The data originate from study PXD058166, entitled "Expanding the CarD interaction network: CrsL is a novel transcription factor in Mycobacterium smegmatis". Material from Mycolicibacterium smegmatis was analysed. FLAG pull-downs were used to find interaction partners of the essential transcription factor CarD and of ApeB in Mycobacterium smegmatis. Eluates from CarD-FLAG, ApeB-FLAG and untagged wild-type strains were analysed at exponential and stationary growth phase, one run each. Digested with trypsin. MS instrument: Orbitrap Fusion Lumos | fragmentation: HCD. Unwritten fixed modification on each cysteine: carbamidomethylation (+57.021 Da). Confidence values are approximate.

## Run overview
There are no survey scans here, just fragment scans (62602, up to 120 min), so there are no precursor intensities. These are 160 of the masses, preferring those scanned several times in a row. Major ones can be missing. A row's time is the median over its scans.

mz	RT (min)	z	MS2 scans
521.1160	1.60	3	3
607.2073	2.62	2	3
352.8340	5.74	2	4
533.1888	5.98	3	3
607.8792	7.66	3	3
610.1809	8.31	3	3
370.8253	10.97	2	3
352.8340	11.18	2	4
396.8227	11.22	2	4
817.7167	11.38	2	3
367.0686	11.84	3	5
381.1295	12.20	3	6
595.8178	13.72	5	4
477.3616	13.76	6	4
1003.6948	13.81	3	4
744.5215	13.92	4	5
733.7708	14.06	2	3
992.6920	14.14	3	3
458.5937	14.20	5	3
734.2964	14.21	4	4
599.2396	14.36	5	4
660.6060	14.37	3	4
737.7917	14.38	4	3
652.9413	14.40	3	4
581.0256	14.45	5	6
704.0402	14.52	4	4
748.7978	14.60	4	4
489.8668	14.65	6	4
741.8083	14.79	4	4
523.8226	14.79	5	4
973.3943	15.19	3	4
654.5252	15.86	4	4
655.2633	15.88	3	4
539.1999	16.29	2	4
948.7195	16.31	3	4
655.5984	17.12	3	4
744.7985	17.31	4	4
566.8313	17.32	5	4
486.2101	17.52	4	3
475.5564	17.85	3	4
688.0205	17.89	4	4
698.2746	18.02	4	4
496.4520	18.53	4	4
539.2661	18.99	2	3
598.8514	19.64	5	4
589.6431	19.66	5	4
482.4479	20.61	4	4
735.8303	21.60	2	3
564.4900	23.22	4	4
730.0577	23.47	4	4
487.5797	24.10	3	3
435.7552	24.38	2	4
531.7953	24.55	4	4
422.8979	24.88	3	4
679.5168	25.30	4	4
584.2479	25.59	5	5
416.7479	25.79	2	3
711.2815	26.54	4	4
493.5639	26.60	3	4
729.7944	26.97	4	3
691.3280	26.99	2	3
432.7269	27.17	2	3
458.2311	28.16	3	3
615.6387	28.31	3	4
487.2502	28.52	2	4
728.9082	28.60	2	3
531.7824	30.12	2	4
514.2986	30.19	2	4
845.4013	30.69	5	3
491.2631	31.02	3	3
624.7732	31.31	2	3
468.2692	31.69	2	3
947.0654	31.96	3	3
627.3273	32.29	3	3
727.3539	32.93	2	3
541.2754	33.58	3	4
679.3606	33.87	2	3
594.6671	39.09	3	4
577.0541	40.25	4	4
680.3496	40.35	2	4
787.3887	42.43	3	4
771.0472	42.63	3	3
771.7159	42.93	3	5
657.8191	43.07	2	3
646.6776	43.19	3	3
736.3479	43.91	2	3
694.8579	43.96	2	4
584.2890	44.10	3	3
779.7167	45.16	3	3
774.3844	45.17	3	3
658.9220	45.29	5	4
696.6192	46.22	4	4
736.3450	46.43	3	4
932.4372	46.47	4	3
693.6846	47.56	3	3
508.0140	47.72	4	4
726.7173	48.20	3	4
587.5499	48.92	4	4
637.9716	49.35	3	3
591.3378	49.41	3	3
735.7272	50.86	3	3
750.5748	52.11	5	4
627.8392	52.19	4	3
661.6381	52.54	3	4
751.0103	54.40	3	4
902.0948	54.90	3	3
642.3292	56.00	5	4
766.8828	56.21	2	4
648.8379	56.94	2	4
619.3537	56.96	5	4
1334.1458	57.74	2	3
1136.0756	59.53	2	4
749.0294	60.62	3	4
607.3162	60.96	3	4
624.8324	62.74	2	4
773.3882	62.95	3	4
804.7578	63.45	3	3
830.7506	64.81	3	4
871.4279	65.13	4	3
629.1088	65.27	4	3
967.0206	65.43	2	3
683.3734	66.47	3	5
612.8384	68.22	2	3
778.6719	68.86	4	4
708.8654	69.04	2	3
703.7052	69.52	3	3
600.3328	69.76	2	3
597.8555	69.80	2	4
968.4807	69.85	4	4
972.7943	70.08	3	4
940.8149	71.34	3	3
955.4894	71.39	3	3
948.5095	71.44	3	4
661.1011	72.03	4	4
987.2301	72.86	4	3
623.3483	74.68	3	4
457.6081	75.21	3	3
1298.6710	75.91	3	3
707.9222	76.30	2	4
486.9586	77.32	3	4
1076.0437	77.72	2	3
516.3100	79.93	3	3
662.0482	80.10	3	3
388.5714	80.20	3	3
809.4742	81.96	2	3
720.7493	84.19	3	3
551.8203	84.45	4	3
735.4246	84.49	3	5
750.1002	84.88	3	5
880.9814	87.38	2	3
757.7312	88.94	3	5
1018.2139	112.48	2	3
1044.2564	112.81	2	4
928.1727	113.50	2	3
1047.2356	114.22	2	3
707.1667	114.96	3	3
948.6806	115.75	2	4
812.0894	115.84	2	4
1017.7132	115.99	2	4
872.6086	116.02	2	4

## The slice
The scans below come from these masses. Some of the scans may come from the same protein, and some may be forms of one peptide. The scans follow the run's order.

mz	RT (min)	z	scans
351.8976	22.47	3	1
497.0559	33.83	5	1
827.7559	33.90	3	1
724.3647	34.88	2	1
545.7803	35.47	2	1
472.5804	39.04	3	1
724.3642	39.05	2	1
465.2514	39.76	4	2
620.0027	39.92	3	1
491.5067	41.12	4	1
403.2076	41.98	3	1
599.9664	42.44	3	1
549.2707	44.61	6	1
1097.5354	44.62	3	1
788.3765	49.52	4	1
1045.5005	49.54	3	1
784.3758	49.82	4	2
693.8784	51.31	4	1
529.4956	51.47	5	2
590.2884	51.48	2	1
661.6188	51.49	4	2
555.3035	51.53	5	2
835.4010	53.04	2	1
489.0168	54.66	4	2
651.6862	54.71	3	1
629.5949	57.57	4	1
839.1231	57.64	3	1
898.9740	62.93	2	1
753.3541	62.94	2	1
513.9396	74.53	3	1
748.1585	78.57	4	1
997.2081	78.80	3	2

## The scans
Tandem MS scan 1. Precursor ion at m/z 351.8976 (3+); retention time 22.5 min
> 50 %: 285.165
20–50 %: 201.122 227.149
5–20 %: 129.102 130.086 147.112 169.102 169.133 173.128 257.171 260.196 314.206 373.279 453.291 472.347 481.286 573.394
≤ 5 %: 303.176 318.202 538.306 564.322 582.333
Top candidate: RQPVTVLLK
Reliability: confident, 99%
Labelled peaks: 129.102 [y1-H2O] | 130.086 [y1-NH3] | 147.112 [y1] | 173.128 [internal-VT-CO] | 201.122 [internal-VT] | 257.171 [a2] | 260.196 [y2] | 285.165 [b2] | 314.206 [internal-TVL] | 373.279 [y3] | 453.291 [a4] | 472.347 [y4] | 481.286 [b4] | 564.322 [b5-H2O] | 573.394 [y5] | 582.333 [b5]

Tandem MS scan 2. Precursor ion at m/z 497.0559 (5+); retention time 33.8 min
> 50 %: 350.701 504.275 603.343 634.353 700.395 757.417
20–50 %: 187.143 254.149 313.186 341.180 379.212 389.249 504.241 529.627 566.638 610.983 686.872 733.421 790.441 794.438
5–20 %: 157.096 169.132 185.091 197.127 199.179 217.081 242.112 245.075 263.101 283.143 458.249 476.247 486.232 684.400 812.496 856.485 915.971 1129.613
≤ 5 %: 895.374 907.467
Top candidate: SPGVYFDETIDKSTEKTLHSVK
Reliability: probable, 90%
Labelled peaks: 157.096 [a2] | 185.091 [b2] | 242.112 [b3] | 254.149 [internal-PGV] | 313.186 [a4] | 341.180 [b4] | 458.249 [y12+++] | 476.247 [a5] | 486.232 [b5-H2O] | 504.241 [b5] | 529.627 [y14+++] | 610.983 [y16+++] | 684.400 [y6] | 686.872 [y12++] | 812.496 [y7] | 895.374 [b8] | 915.971 [y16++] | 1129.613 [y10]

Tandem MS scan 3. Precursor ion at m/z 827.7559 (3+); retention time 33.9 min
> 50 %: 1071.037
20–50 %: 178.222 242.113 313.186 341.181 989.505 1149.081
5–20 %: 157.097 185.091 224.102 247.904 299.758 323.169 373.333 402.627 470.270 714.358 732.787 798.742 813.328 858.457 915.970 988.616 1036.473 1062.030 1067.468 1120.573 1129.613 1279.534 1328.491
Same neutral mass as scan 2, at another charge and at about the same time. Recurring here: that scan's b2, b3, b4, y10 and y16++.
Top candidate: SPGVYFDETIDKSTEKTLHSVK
Reliability: probable, 90%
Labelled peaks: 157.097 [a2] | 185.091 [b2] | 224.102 [b3-H2O] | 242.113 [b3] | 313.186 [a4] | 323.169 [b4-H2O] | 341.181 [b4] | 470.270 [y4] | 798.742 [y21+++] | 858.457 [y15++] | 915.970 [y16++] | 989.505 [y17++] | 1062.030 [y18-H2O++] | 1071.037 [y18++] | 1120.573 [y19++] | 1129.613 [y10] | 1149.081 [y20++]

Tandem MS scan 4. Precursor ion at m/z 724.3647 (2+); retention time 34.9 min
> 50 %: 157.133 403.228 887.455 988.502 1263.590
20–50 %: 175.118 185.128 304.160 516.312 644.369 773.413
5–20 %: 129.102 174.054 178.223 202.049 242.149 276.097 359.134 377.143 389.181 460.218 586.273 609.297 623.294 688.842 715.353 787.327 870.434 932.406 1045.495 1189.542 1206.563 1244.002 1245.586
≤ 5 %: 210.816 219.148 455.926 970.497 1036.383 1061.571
Top candidate: ALGW[Dioxidation]TNEQIVER
Reliability: probable, 90%
Labelled peaks: 157.133 [a2] | 175.118 [y1] | 185.128 [b2] | 242.149 [b3] | 276.097 [internal-GW[Dioxidation]] | 304.160 [y2] | 359.134 [internal-GW[Dioxidation]T-H2O] | 377.143 [internal-GW[Dioxidation]T] | 389.181 [internal-LGW[Dioxidation]] | 403.228 [y3] | 460.218 [b4] | 516.312 [y4] | 623.294 [y10-H2O++] | 644.369 [y5] | 688.842 [y11++] | 715.353 [precursor-H2O++] | 773.413 [y6] | 787.327 [b7-NH3] | 870.434 [y7-NH3] | 887.455 [y7] | 932.406 [b8] | 970.497 [y8-H2O] | 988.502 [y8] | 1045.495 [b9] | 1189.542 [y9-NH3] | 1206.563 [y9] | 1245.586 [y10-H2O] | 1263.590 [y10]

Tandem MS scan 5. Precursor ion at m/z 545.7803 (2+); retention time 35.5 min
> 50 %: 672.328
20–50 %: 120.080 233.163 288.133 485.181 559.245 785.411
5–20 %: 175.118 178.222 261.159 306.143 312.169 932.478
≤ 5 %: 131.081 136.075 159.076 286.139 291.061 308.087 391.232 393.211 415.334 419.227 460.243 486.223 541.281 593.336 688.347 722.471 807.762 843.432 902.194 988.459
Top candidate: GTFIIN[Ammonia-loss]GTER
Reliability: likely, 70%
Labelled peaks: 120.080 [imm F] | 131.081 [a2] | 159.076 [b2] | 175.118 [y1] | 233.163 [internal-FI-CO] | 261.159 [internal-FI] | 288.133 [b3-H2O] | 306.143 [b3] | 391.232 [a4] | 393.211 [y7++] | 419.227 [b4] | 559.245 [y5] | 672.328 [y6] | 785.411 [y7] | 932.478 [y8]

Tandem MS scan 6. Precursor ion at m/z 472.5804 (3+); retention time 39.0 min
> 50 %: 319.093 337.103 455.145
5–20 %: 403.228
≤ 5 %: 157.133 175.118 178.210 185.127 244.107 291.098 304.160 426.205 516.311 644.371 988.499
Against scan 4, the neutral mass is about 32.00 Da lighter. Shared peaks include scan 4's b2, y1, y2, y3, y4, y5 and y8.
Top candidate: ALGWTNEQIVER
Reliability: probable, 90%
Labelled peaks: 157.133 [a2] | 175.118 [y1] | 185.127 [b2] | 304.160 [y2] | 403.228 [y3] | 516.311 [y4] | 644.371 [y5] | 988.499 [y8]

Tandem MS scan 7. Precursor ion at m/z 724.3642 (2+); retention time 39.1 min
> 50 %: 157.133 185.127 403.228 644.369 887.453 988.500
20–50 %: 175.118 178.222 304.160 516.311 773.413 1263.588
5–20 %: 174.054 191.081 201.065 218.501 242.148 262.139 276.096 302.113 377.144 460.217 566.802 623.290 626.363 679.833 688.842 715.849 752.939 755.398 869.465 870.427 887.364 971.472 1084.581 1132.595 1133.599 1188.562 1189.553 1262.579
Same precursor as scan 4, but 4 min later. Recurring here: scan 4's y3, y4, y5, y6, y7, y8, y10 and y11++.
Top candidate: ALGW[Dioxidation]TNEQIVER
Reliability: probable, 90%
Labelled peaks: 157.133 [a2] | 175.118 [y1] | 185.127 [b2] | 242.148 [b3] | 276.096 [internal-GW[Dioxidation]] | 304.160 [y2] | 377.144 [internal-GW[Dioxidation]T] | 403.228 [y3] | 460.217 [b4] | 516.311 [y4] | 623.290 [y10-H2O++] | 626.363 [y5-H2O] | 644.369 [y5] | 679.833 [y11-H2O++] | 688.842 [y11++] | 715.849 [precursor-NH3++] | 755.398 [y6-H2O] | 773.413 [y6] | 870.427 [y7-NH3] | 887.453 [y7] | 971.472 [y8-NH3] | 988.500 [y8] | 1188.562 [y9-H2O] | 1263.588 [y10]

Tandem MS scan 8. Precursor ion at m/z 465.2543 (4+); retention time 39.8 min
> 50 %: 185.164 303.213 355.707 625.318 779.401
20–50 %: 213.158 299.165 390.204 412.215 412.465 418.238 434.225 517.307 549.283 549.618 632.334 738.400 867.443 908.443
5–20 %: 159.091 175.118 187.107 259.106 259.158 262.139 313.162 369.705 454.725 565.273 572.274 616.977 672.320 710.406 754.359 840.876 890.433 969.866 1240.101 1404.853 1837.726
Top candidate: VIPGRGAWLEFDVDKR
Reliability: confident, 99%
Labelled peaks: 159.091 [imm W] | 175.118 [y1] | 185.164 [a2] | 213.158 [b2] | 259.158 [y4++] | 303.213 [y2] | 390.204 [y6++] | 412.215 [y14++++] | 412.465 [y14++++ 13C] | 418.238 [y3] | 454.725 [y7++] | 517.307 [y4] | 549.283 [y14+++] | 549.618 [y14+++ 13C] | 625.318 [internal-PGRGAW] | 632.334 [y5] | 779.401 [y6] | 890.433 [y7-H2O] | 908.443 [y7]

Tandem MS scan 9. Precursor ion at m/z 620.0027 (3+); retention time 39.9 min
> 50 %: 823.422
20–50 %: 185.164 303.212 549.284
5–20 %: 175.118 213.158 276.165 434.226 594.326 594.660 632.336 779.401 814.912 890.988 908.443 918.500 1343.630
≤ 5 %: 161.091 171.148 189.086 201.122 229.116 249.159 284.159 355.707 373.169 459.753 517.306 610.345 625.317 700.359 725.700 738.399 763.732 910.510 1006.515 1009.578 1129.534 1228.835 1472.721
The same neutral mass as scan 8, in a different charge state and at about the same time. Recurring here: that scan's b2, y1, y2, y4, y5, y6, y7 and y14+++.
Top candidate: VIPGRGAWLEFDVDKR
Reliability: probable, 90%
Labelled peaks: 175.118 [y1] | 185.164 [a2] | 213.158 [b2] | 303.212 [y2] | 517.306 [y4] | 549.284 [y14+++] | 625.317 [internal-PGRGAW] | 632.336 [y5] | 779.401 [y6] | 814.912 [y14-NH3++] | 823.422 [y14++] | 908.443 [y7]

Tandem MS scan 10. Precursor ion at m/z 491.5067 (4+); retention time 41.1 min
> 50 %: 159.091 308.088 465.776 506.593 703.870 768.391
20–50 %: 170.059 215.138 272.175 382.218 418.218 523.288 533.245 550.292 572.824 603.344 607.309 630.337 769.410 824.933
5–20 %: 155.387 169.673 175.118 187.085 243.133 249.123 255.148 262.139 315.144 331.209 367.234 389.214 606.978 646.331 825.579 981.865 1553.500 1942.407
Top candidate: GAWLEFDVDKRDTVGVR
Reliability: confident, 99%
Labelled peaks: 159.091 [imm W] | 175.118 [y1] | 215.138 [internal-LE-CO] | 243.133 [internal-LE] | 315.144 [b3] | 331.209 [y3] | 382.218 [y10+++] | 465.776 [y8++] | 523.288 [y9++] | 550.292 [y14+++] | 572.824 [y10++] | 630.337 [y11++] | 703.870 [y12++] | 768.391 [y13++] | 824.933 [y14++]

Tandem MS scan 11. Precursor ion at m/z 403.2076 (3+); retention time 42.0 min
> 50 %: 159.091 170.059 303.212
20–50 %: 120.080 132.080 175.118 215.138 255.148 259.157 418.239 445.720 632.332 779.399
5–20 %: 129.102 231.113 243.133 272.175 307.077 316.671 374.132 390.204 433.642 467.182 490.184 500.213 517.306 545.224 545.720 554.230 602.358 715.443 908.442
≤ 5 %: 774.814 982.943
Relative to scan 9, the neutral mass is about 650.39 Da lighter. Shared peaks include scan 9's y1, y2, y4, y5, y6 and y7.
Top candidate: WLEFDVDKR
Reliability: confident, 99%
Labelled peaks: 120.080 [imm F] | 159.091 [imm W] | 175.118 [y1] | 215.138 [internal-LE-CO] | 243.133 [internal-LE] | 259.157 [y4++] | 272.175 [a2] | 303.212 [y2] | 316.671 [y5++] | 390.204 [y6++] | 418.239 [y3] | 445.720 [y7-H2O++] | 517.306 [y4] | 632.332 [y5] | 779.399 [y6] | 908.442 [y7]

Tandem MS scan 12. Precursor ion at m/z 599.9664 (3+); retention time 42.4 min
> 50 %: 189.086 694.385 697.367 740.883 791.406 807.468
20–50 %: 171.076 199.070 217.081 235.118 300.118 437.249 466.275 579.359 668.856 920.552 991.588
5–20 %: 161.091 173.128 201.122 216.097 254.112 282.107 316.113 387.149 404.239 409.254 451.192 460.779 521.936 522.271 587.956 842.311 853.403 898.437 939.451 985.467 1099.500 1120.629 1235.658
Top candidate: DTTSGTDEALLDIYRK
Reliability: confident, 99%
Labelled peaks: 189.086 [a2] | 199.070 [b2-H2O] | 217.081 [b2] | 300.118 [b3-H2O] | 316.113 [internal-DEA] | 387.149 [b4-H2O] | 404.239 [y6++] | 460.779 [y7++] | 466.275 [y3] | 579.359 [y4] | 668.856 [y11++] | 694.385 [y5] | 697.367 [y12++] | 740.883 [y13++] | 791.406 [y14++] | 807.468 [y6] | 920.552 [y7] | 991.588 [y8] | 1120.629 [y9] | 1235.658 [y10]

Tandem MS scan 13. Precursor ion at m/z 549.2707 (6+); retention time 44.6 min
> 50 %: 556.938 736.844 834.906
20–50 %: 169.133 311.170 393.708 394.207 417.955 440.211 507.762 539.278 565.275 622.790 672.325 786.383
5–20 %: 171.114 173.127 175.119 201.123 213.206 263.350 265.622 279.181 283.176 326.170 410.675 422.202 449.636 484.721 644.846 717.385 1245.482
Top candidate: LHEGQTSMTVPGGVEVPVEVDDIDHFGNRR
Reliability: probable, 90%
Labelled peaks: 173.127 [internal-TV-CO] | 175.119 [y1] | 201.123 [internal-TV] | 311.170 [internal-VPGG] | 326.170 [internal-EVP] | 393.708 [y6++] | 440.211 [internal-PGGVE] | 507.762 [y8++] | 539.278 [internal-PGGVEV] | 556.938 [y14+++] | 565.275 [b5] | 622.790 [y10++] | 672.325 [y11++] | 736.844 [y12++] | 786.383 [y13++] | 834.906 [y14++]

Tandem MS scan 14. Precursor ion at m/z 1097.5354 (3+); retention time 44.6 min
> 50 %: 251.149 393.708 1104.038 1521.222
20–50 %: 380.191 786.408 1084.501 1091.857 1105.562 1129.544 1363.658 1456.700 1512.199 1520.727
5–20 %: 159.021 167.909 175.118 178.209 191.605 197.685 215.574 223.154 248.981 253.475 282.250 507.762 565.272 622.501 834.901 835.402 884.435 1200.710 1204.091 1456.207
Same neutral mass as scan 13, at another charge and at about the same time. Shared peaks include scan 13's b5, y1, y6++, y8++ and y14++.
Top candidate: LHEGQTSMTVPGGVEVPVEVDDIDHFGNRR
Reliability: probable, 90%
Labelled peaks: 175.118 [y1] | 223.154 [a2] | 251.149 [b2] | 380.191 [b3] | 393.708 [y6++] | 507.762 [y8++] | 565.272 [b5] | 786.408 [y6] | 834.901 [y14++] | 835.402 [y14++ 13C] | 884.435 [y15++] | 1084.501 [b10] | 1091.857 [precursor-NH3+++] | 1104.038 [y20++] | 1129.544 [y9] | 1204.091 [y22++] | 1363.658 [y25++] | 1456.207 [y27++] | 1456.700 [y27++ 13C] | 1512.199 [y28-NH3++] | 1520.727 [y28++] | 1521.222 [y28++ 13C]

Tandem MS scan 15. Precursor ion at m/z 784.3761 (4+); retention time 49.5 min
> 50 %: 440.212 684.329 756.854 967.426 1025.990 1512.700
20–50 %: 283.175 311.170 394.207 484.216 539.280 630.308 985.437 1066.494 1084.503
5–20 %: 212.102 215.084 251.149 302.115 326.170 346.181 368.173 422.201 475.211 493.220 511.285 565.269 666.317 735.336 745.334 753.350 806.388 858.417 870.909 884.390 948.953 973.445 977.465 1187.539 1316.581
Compared with scan 14, the neutral mass is about 156.11 Da lighter. Shared peaks include that scan's b2, b5 and b10. Shifted by that mass, divided by the ion's charge: scan 14's y6 to 630.308 (y5 here), y9 to 973.445 (y8 here), y14++ to 756.854 (y13++ here), y15++ to 806.388 (y14++ here), y20++ to 1025.990 (y19++ here).
Top candidate: LHEGQTSMTVPGGVEVPVEVDDIDHFGNR
Reliability: confident, 99%
Labelled peaks: 212.102 [internal-PGG] | 251.149 [b2] | 311.170 [internal-VPGG] | 326.170 [internal-EVP] | 346.181 [y3] | 368.173 [b7-H2O++] | 440.212 [internal-PGGVE] | 484.216 [b9-H2O++] | 493.220 [b9++] | 539.280 [internal-PGGVEV] | 565.269 [b5] | 630.308 [y5] | 666.317 [b6] | 684.329 [y19+++] | 735.336 [b7-H2O] | 745.334 [y6] | 753.350 [b7] | 756.854 [y13++] | 806.388 [y14++] | 858.417 [y7] | 870.909 [y15++] | 884.390 [b8] | 948.953 [y17++] | 967.426 [b9-H2O] | 973.445 [y8] | 977.465 [y18++] | 985.437 [b9] | 1025.990 [y19++] | 1066.494 [b10-H2O] | 1084.503 [b10] | 1187.539 [y10] | 1316.581 [y11] | 1512.700 [y13]

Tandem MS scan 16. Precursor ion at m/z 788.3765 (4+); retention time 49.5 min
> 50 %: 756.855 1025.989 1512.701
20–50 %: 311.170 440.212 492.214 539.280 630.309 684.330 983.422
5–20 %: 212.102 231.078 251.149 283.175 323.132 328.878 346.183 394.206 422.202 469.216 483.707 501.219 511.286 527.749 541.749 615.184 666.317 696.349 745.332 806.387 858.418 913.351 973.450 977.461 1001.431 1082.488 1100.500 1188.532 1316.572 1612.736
Against scan 15, the neutral mass is about 16.00 Da heavier. Shared peaks include scan 15's y8, y11, y13, y13++, y14++, y18++, y19++ and y19+++. Shifted by that mass, divided by the ion's charge: that scan's b9 to 1001.431, b9++ to 501.219, b10 to 1100.500.
Top candidate: LHEGQTSM[Oxidation]TVPGGVEVPVEVDDIDHFGNR
Reliability: probable, 90%
Labelled peaks: 212.102 [internal-PGG] | 251.149 [b2] | 311.170 [internal-VPGG] | 346.183 [y3] | 440.212 [internal-PGGVE] | 492.214 [b9-H2O++] | 501.219 [b9++] | 539.280 [internal-PGGVEV] | 541.749 [b10-H2O++] | 630.309 [y5] | 666.317 [b6] | 684.330 [y19+++] | 745.332 [y6] | 756.855 [y13++] | 806.387 [y14++] | 858.418 [y7] | 973.450 [y8] | 977.461 [y18++] | 983.422 [b9-H2O] | 1001.431 [b9] | 1025.989 [y19++] | 1082.488 [b10-H2O] | 1100.500 [b10] | 1316.572 [y11] | 1512.701 [y13]

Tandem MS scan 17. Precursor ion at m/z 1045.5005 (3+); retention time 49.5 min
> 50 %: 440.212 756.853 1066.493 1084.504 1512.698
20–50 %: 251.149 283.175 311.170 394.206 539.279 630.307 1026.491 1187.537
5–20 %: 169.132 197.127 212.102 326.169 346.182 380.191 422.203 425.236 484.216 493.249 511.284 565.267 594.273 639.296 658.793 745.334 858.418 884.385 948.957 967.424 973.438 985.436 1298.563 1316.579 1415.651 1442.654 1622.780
Same neutral mass as scan 15, at another charge and at about the same time. The peaks in common include scan 15's y6, y7, y8, y10, y11, y13, y13++ and y17++.
Top candidate: LHEGQTSMTVPGGVEVPVEVDDIDHFGNR
Reliability: confident, 99%
Labelled peaks: 169.132 [internal-VP-CO] | 197.127 [internal-VP] | 212.102 [internal-PGG] | 251.149 [b2] | 311.170 [internal-VPGG] | 326.169 [internal-EVP] | 346.182 [y3] | 380.191 [b3] | 425.236 [internal-VEVP] | 440.212 [internal-PGGVE] | 484.216 [b9-H2O++] | 493.249 [y4] | 539.279 [internal-PGGVEV] | 565.267 [b5] | 594.273 [y10++] | 630.307 [y5] | 639.296 [b13-H2O++] | 658.793 [y11++] | 745.334 [y6] | 756.853 [y13++] | 858.418 [y7] | 884.385 [b8] | 948.957 [y17++] | 967.424 [b9-H2O] | 973.438 [y8] | 985.436 [b9] | 1066.493 [b10-H2O] | 1084.504 [b10] | 1187.537 [y10] | 1298.563 [y11-H2O] | 1316.579 [y11] | 1415.651 [y12] | 1442.654 [y27++] | 1512.698 [y13] | 1622.780 [b16]

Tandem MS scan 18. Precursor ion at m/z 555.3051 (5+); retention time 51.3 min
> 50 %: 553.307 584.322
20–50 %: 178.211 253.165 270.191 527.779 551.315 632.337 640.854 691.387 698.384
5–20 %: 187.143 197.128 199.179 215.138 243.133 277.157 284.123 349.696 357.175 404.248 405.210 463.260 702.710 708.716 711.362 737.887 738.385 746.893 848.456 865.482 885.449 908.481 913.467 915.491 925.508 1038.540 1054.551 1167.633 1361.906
Top candidate: LRPGEPPTKESAQTLLENLFFKEK
Reliability: confident, 99%
Labelled peaks: 187.143 [internal-TL-CO] | 197.128 [internal-TL-H2O] | 215.138 [internal-TL] | 243.133 [internal-LE] | 253.165 [b2-NH3] | 270.191 [b2] | 277.157 [b5++] | 284.123 [internal-PGE] | 349.696 [y5++] | 357.175 [internal-LEN] | 404.248 [y3] | 405.210 [internal-FKE] | 463.260 [y7++] | 527.779 [y8++] | 551.315 [y4] | 553.307 [b5] | 584.322 [y9++] | 632.337 [b12++] | 691.387 [y11++] | 698.384 [y5] | 737.887 [b14-H2O++] | 738.385 [b14-H2O++ 13C] | 746.893 [b14++] | 848.456 [b8] | 908.481 [y7-NH3] | 915.491 [b17-H2O++] | 925.508 [y7] | 1054.551 [y8] | 1167.633 [y9]

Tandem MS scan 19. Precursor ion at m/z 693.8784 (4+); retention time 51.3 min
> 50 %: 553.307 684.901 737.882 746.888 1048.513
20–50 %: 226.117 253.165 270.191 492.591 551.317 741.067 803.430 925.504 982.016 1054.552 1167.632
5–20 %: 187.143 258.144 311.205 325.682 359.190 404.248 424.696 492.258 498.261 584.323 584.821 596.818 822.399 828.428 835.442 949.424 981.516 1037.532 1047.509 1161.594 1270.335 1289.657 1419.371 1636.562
The same neutral mass as scan 18, in a different charge state and at about the same time. Shared peaks include scan 18's b5, b14++, y3, y4, y7, y8, y9 and y9++.
Top candidate: LRPGEPPTKESAQTLLENLFFKEK
Reliability: probable, 90%
Labelled peaks: 253.165 [b2-NH3] | 258.144 [y2-H2O] | 270.191 [b2] | 325.682 [b6++] | 359.190 [internal-TKE] | 404.248 [y3] | 498.261 [b14+++] | 551.317 [y4] | 553.307 [b5] | 584.323 [y9++] | 584.821 [y9++ 13C] | 596.818 [b11++] | 737.882 [b14-H2O++] | 746.888 [b14++] | 803.430 [b15++] | 925.504 [y7] | 981.516 [b18++] | 982.016 [b18++ 13C] | 1037.532 [y8-NH3] | 1054.552 [y8] | 1167.632 [y9]

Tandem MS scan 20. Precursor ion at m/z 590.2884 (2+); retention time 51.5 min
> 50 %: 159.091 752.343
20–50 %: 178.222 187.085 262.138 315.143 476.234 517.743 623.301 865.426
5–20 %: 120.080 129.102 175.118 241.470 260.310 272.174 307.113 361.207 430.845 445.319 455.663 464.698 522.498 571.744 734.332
Top candidate: GAWLEFDVDK
Reliability: confident, 99%
Labelled peaks: 120.080 [imm F] | 129.102 [y1-H2O] | 159.091 [imm W] | 262.138 [y2] | 315.143 [b3] | 361.207 [y3] | 476.234 [y4] | 517.743 [y8-NH3++] | 623.301 [y5] | 734.332 [y6-H2O] | 752.343 [y6] | 865.426 [y7]

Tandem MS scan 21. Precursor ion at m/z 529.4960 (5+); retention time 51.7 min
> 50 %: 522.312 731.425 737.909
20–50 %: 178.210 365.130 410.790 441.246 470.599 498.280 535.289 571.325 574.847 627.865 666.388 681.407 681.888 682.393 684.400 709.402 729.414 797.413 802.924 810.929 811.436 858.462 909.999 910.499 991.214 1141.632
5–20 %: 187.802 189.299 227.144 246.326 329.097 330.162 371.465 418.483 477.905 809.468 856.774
Top candidate: KLRPGEPPTKESAQTLLENLFFK
Reliability: possible, 60%
Labelled peaks: 441.246 [y3] | 681.407 [b6] | 797.413 [y6] | 810.929 [b15++] | 811.436 [b15++ 13C] | 858.462 [b16-H2O++] | 910.499 [y7]

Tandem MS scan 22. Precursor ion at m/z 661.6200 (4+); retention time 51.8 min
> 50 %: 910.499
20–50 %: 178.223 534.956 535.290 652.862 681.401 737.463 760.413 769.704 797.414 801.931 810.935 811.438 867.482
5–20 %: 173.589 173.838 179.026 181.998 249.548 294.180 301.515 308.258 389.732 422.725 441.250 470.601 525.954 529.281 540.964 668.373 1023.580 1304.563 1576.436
Top candidate: KLRPGEPPTKESAQTLLENLFFK
Reliability: probable, 90%
Labelled peaks: 294.180 [y2] | 389.732 [b7++] | 441.250 [y3] | 540.964 [b15+++] | 668.373 [y5] | 681.401 [b6] | 760.413 [b14++] | 797.414 [y6] | 801.931 [b15-H2O++] | 810.935 [b15++] | 811.438 [b15++ 13C] | 867.482 [b16++] | 910.499 [y7] | 1023.580 [y8]

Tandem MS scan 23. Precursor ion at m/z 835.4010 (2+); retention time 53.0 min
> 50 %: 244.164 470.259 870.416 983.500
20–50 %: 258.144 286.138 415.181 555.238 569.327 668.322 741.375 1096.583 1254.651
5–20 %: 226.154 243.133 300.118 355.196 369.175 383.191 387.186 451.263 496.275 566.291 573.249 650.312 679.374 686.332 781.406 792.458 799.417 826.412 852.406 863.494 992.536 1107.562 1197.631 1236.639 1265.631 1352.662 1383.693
Compared with scan 12, the neutral mass is about 128.09 Da lighter. Shifted by that mass: scan 12's y4 to 451.263 (y3 here), y5 to 566.291 (y4 here), y6 to 679.374 (y5 here), y7 to 792.458 (y6 here), y8 to 863.494 (y7 here).
Top candidate: DTTSGTDEALLDIYR
Reliability: confident, 99%
Labelled peaks: 300.118 [b3-H2O] | 451.263 [y3] | 566.291 [y4] | 668.322 [y12-NH3++] | 679.374 [y5] | 792.458 [y6] | 863.494 [y7] | 992.536 [y8] | 1107.562 [y9] | 1265.631 [y11] | 1352.662 [y12]

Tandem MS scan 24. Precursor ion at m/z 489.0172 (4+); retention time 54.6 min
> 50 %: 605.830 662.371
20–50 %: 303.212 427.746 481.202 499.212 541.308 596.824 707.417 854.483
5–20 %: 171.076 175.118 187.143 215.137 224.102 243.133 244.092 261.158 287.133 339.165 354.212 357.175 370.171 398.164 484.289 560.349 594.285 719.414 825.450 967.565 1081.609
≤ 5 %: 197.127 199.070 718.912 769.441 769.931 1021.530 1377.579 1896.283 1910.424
Top candidate: ESAQTLLENLFFKEKR
Reliability: confident, 99%
Labelled peaks: 175.118 [y1] | 187.143 [internal-TL-CO] | 197.127 [internal-TL-H2O] | 199.070 [b2-H2O] | 215.137 [internal-TL] | 243.133 [internal-LE] | 244.092 [internal-EN] | 261.158 [internal-LF] | 287.133 [internal-SAQ] | 303.212 [y2] | 339.165 [internal-LEN-H2O] | 354.212 [y5++] | 357.175 [internal-LEN] | 398.164 [b4-H2O] | 427.746 [y6++] | 484.289 [y7++] | 499.212 [b5-H2O] | 541.308 [y8++] | 560.349 [y4] | 596.824 [y9-H2O++] | 605.830 [y9++] | 662.371 [y10++] | 707.417 [y5] | 718.912 [y11++] | 769.441 [y12++] | 854.483 [y6] | 967.565 [y7] | 1081.609 [y8]

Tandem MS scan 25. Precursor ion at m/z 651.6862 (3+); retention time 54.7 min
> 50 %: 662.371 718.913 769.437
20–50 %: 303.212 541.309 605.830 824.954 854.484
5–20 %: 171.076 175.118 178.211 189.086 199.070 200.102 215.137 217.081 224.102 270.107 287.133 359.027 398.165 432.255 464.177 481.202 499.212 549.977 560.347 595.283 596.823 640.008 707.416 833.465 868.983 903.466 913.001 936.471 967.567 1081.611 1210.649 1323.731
Same neutral mass as scan 24, at another charge and at about the same time. The peaks in common include that scan's y6, y7, y8, y8++, y9++, y10++, y11++ and y12++.
Top candidate: ESAQTLLENLFFKEKR
Reliability: confident, 99%
Labelled peaks: 175.118 [y1] | 189.086 [a2] | 199.070 [b2-H2O] | 200.102 [internal-AQ] | 215.137 [internal-TL] | 217.081 [b2] | 270.107 [b3-H2O] | 287.133 [internal-SAQ] | 303.212 [y2] | 398.165 [b4-H2O] | 432.255 [y3] | 499.212 [b5-H2O] | 541.309 [y8++] | 560.347 [y4] | 596.823 [y9-H2O++] | 605.830 [y9++] | 662.371 [y10++] | 707.416 [y5] | 718.913 [y11++] | 769.437 [y12++] | 824.954 [y13-NH3++] | 833.465 [y13++] | 854.484 [y6] | 868.983 [y14++] | 967.567 [y7] | 1081.611 [y8] | 1210.649 [y9] | 1323.731 [y10]

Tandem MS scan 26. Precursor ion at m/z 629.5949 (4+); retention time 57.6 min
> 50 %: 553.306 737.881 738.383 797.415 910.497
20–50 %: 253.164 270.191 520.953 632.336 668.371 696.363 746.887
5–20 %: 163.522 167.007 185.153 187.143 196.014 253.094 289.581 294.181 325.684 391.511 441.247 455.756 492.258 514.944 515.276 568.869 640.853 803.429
Relative to scan 22, this peptide measures about 128.10 Da lighter. Shared peaks include scan 22's y2, y3, y5, y6 and y7. Moved by the same mass, divided by the ion's charge: that scan's b6 to 553.306 (b5 here), b7++ to 325.684 (b6++ here), b14++ to 696.363 (b13++ here), b15++ to 746.887 (b14++ here), b16++ to 803.429 (b15++ here).
Top candidate: LRPGEPPTKESAQTLLENLFFK
Reliability: confident, 99%
Labelled peaks: 253.164 [b2-NH3] | 270.191 [b2] | 294.181 [y2] | 325.684 [b6++] | 441.247 [y3] | 455.756 [y7++] | 553.306 [b5] | 632.336 [b12++] | 668.371 [y5] | 696.363 [b13++] | 737.881 [b14-H2O++] | 738.383 [b14-H2O++ 13C] | 746.887 [b14++] | 797.415 [y6] | 803.429 [b15++] | 910.497 [y7]

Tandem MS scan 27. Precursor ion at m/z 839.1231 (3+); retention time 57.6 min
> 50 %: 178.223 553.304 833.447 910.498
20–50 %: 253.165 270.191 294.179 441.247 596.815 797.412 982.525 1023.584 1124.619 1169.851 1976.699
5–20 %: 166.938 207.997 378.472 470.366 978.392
The same neutral mass as scan 26, at another charge and at about the same time. Shared peaks include scan 26's b2, b5, y2, y3, y6 and y7.
Top candidate: LRPGEPPTKESAQTLLENLFFK
Reliability: probable, 90%
Labelled peaks: 253.165 [b2-NH3] | 270.191 [b2] | 294.179 [y2] | 441.247 [y3] | 553.304 [b5] | 596.815 [b11++] | 797.412 [y6] | 833.447 [precursor-NH3+++] | 910.498 [y7] | 1023.584 [y8] | 1124.619 [y9]

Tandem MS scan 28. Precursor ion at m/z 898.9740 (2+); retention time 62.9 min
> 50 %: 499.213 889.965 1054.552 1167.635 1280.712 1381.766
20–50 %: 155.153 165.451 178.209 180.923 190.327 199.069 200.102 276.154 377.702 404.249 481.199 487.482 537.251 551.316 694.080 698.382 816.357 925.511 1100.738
Against scan 25, this peptide measures about 156.10 Da lighter. Shifted by that mass: scan 25's y3 to 276.154 (y2 here), y4 to 404.249 (y3 here), y5 to 551.316 (y4 here), y6 to 698.382 (y5 here), y8 to 925.511 (y7 here).
Top candidate: ESAQTLLENLFFKEK
Reliability: confident, 99%
Labelled peaks: 199.069 [b2-H2O] | 200.102 [internal-AQ] | 276.154 [y2] | 404.249 [y3] | 499.213 [b5-H2O] | 551.316 [y4] | 698.382 [y5] | 889.965 [precursor-H2O++] | 925.511 [y7] | 1054.552 [y8] | 1167.635 [y9] | 1280.712 [y10] | 1381.766 [y11]

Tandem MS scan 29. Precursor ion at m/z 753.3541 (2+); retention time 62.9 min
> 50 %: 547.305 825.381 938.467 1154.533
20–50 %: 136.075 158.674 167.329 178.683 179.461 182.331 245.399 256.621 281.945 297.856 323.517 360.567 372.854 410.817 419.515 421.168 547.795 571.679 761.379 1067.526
Top candidate: FGFSEIMM[Oxidation]GTLEK
Reliability: possible, 55%
Alternatives: FGFSEIM[Oxidation]MGTLEK (unlikely, 35%)
These differ only in where the modification sits.
Labelled peaks for the leading candidate: 421.168 [internal-GFSE] | 547.305 [y5] | 761.379 [y7-CH4SO] | 825.381 [y7] | 938.467 [y8] | 1154.533 [y10]

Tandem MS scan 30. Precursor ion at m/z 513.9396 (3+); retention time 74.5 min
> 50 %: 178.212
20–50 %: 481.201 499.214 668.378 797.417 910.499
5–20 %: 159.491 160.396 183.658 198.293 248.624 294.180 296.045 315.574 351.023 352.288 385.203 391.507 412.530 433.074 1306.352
Relative to scan 28, this peptide measures about 257.14 Da lighter. Shifted by that mass: that scan's y4 to 294.180 (y2 here), y7 to 668.378 (y5 here), y8 to 797.417 (y6 here), y9 to 910.499 (y7 here).
Top candidate: ESAQTLLENLFFK
Reliability: probable, 90%
Labelled peaks: 294.180 [y2] | 499.214 [b5-H2O] | 668.378 [y5] | 797.417 [y6] | 910.499 [y7]

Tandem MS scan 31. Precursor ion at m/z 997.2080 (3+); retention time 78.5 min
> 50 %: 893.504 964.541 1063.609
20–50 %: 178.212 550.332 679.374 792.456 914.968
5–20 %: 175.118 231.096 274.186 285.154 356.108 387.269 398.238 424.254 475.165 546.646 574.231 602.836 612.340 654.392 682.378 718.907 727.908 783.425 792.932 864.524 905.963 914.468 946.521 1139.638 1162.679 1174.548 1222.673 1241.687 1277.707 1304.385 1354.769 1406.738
Top candidate: LGLNAGKPITSSTLTEEDVVATIEYLVR
Reliability: confident, 99%
Labelled peaks: 175.118 [y1] | 231.096 [internal-TE] | 274.186 [y2] | 285.154 [internal-GLN] | 387.269 [y3] | 398.238 [b4] | 424.254 [b9-NH3++] | 475.165 [internal-TEED] | 550.332 [y4] | 654.392 [b7] | 679.374 [y5] | 718.907 [b15-H2O++] | 727.908 [b15++] | 783.425 [b16-H2O++] | 792.456 [y6] | 864.524 [b9] | 893.504 [y7] | 914.468 [b18++] | 914.968 [b18++ 13C] | 964.541 [y8] | 1063.609 [y9] | 1139.638 [b12] | 1162.679 [y10] | 1222.673 [b13-H2O] | 1277.707 [y11] | 1406.738 [y12]

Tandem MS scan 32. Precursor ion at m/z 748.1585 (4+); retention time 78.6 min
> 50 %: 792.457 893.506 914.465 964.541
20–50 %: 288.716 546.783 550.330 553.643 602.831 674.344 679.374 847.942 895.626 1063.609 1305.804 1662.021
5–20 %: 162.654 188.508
Same neutral mass as scan 31, in a different charge state and at about the same time. The peaks in common include that scan's b18++, y4, y5, y6, y7, y8 and y9.
Top candidate: LGLNAGKPITSSTLTEEDVVATIEYLVR
Reliability: probable, 90%
Labelled peaks: 550.330 [y4] | 679.374 [y5] | 792.457 [y6] | 847.942 [b17-H2O++] | 893.506 [y7] | 914.465 [b18++] | 964.541 [y8] | 1063.609 [y9]

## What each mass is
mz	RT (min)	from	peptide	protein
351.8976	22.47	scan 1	RQPVTVLLK	rpoB
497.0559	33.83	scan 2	SPGVYFDETIDKSTEKTLHSVK	rpoB
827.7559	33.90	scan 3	SPGVYFDETIDKSTEKTLHSVK	rpoB
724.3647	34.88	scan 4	ALGW[Dioxidation]TNEQIVER	rpoB
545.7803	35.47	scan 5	GTFIIN[Ammonia-loss]GTER (uncertain)	rpoB, if the peptide is right
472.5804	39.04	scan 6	ALGWTNEQIVER	rpoB
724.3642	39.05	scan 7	ALGW[Dioxidation]TNEQIVER	rpoB
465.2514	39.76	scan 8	VIPGRGAWLEFDVDKR	rpoB
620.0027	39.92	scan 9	VIPGRGAWLEFDVDKR	rpoB
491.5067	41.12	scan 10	GAWLEFDVDKRDTVGVR	rpoB
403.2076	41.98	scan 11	WLEFDVDKR	rpoB
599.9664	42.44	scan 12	DTTSGTDEALLDIYRK	rpoB
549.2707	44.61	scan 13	LHEGQTSMTVPGGVEVPVEVDDIDHFGNRR	rpoB
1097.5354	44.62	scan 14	LHEGQTSMTVPGGVEVPVEVDDIDHFGNRR	rpoB
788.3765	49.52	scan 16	LHEGQTSM[Oxidation]TVPGGVEVPVEVDDIDHFGNR	rpoB
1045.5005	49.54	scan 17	LHEGQTSMTVPGGVEVPVEVDDIDHFGNR	rpoB
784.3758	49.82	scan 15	LHEGQTSMTVPGGVEVPVEVDDIDHFGNR	rpoB
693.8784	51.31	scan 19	LRPGEPPTKESAQTLLENLFFKEK	rpoB
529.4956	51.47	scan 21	KLRPGEPPTKESAQTLLENLFFK (uncertain)	rpoB, if the peptide is right
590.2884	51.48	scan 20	GAWLEFDVDK	rpoB
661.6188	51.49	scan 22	KLRPGEPPTKESAQTLLENLFFK	rpoB
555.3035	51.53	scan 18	LRPGEPPTKESAQTLLENLFFKEK	rpoB
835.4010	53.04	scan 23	DTTSGTDEALLDIYR	rpoB
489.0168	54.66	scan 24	ESAQTLLENLFFKEKR	rpoB
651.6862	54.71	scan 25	ESAQTLLENLFFKEKR	rpoB
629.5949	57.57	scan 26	LRPGEPPTKESAQTLLENLFFK	rpoB
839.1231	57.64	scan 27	LRPGEPPTKESAQTLLENLFFK	rpoB
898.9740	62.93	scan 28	ESAQTLLENLFFKEK	rpoB
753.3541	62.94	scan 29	FGFSEIMM[Oxidation]GTLEK (site uncertain)	rpoB
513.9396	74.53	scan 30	ESAQTLLENLFFK	rpoB
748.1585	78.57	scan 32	LGLNAGKPITSSTLTEEDVVATIEYLVR	rpoB
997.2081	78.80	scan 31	LGLNAGKPITSSTLTEEDVVATIEYLVR	rpoB

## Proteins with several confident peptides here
- Scans 1, 2, 3, 4, 6, 7, 8, 9, 10, 11, 12, 13, 14, 15, 16, 17, 18, 19, 20, 22, 23, 24, 25, 26, 27, 28, 29, 30, 31 and 32: 19 peptides of DNA-directed RNA polymerase subunit beta (rpoB, P60281). These scans cover residues 173-216, 222-296 and 311-368 of its 1169 residues. Scans 5 and 21 may belong here too.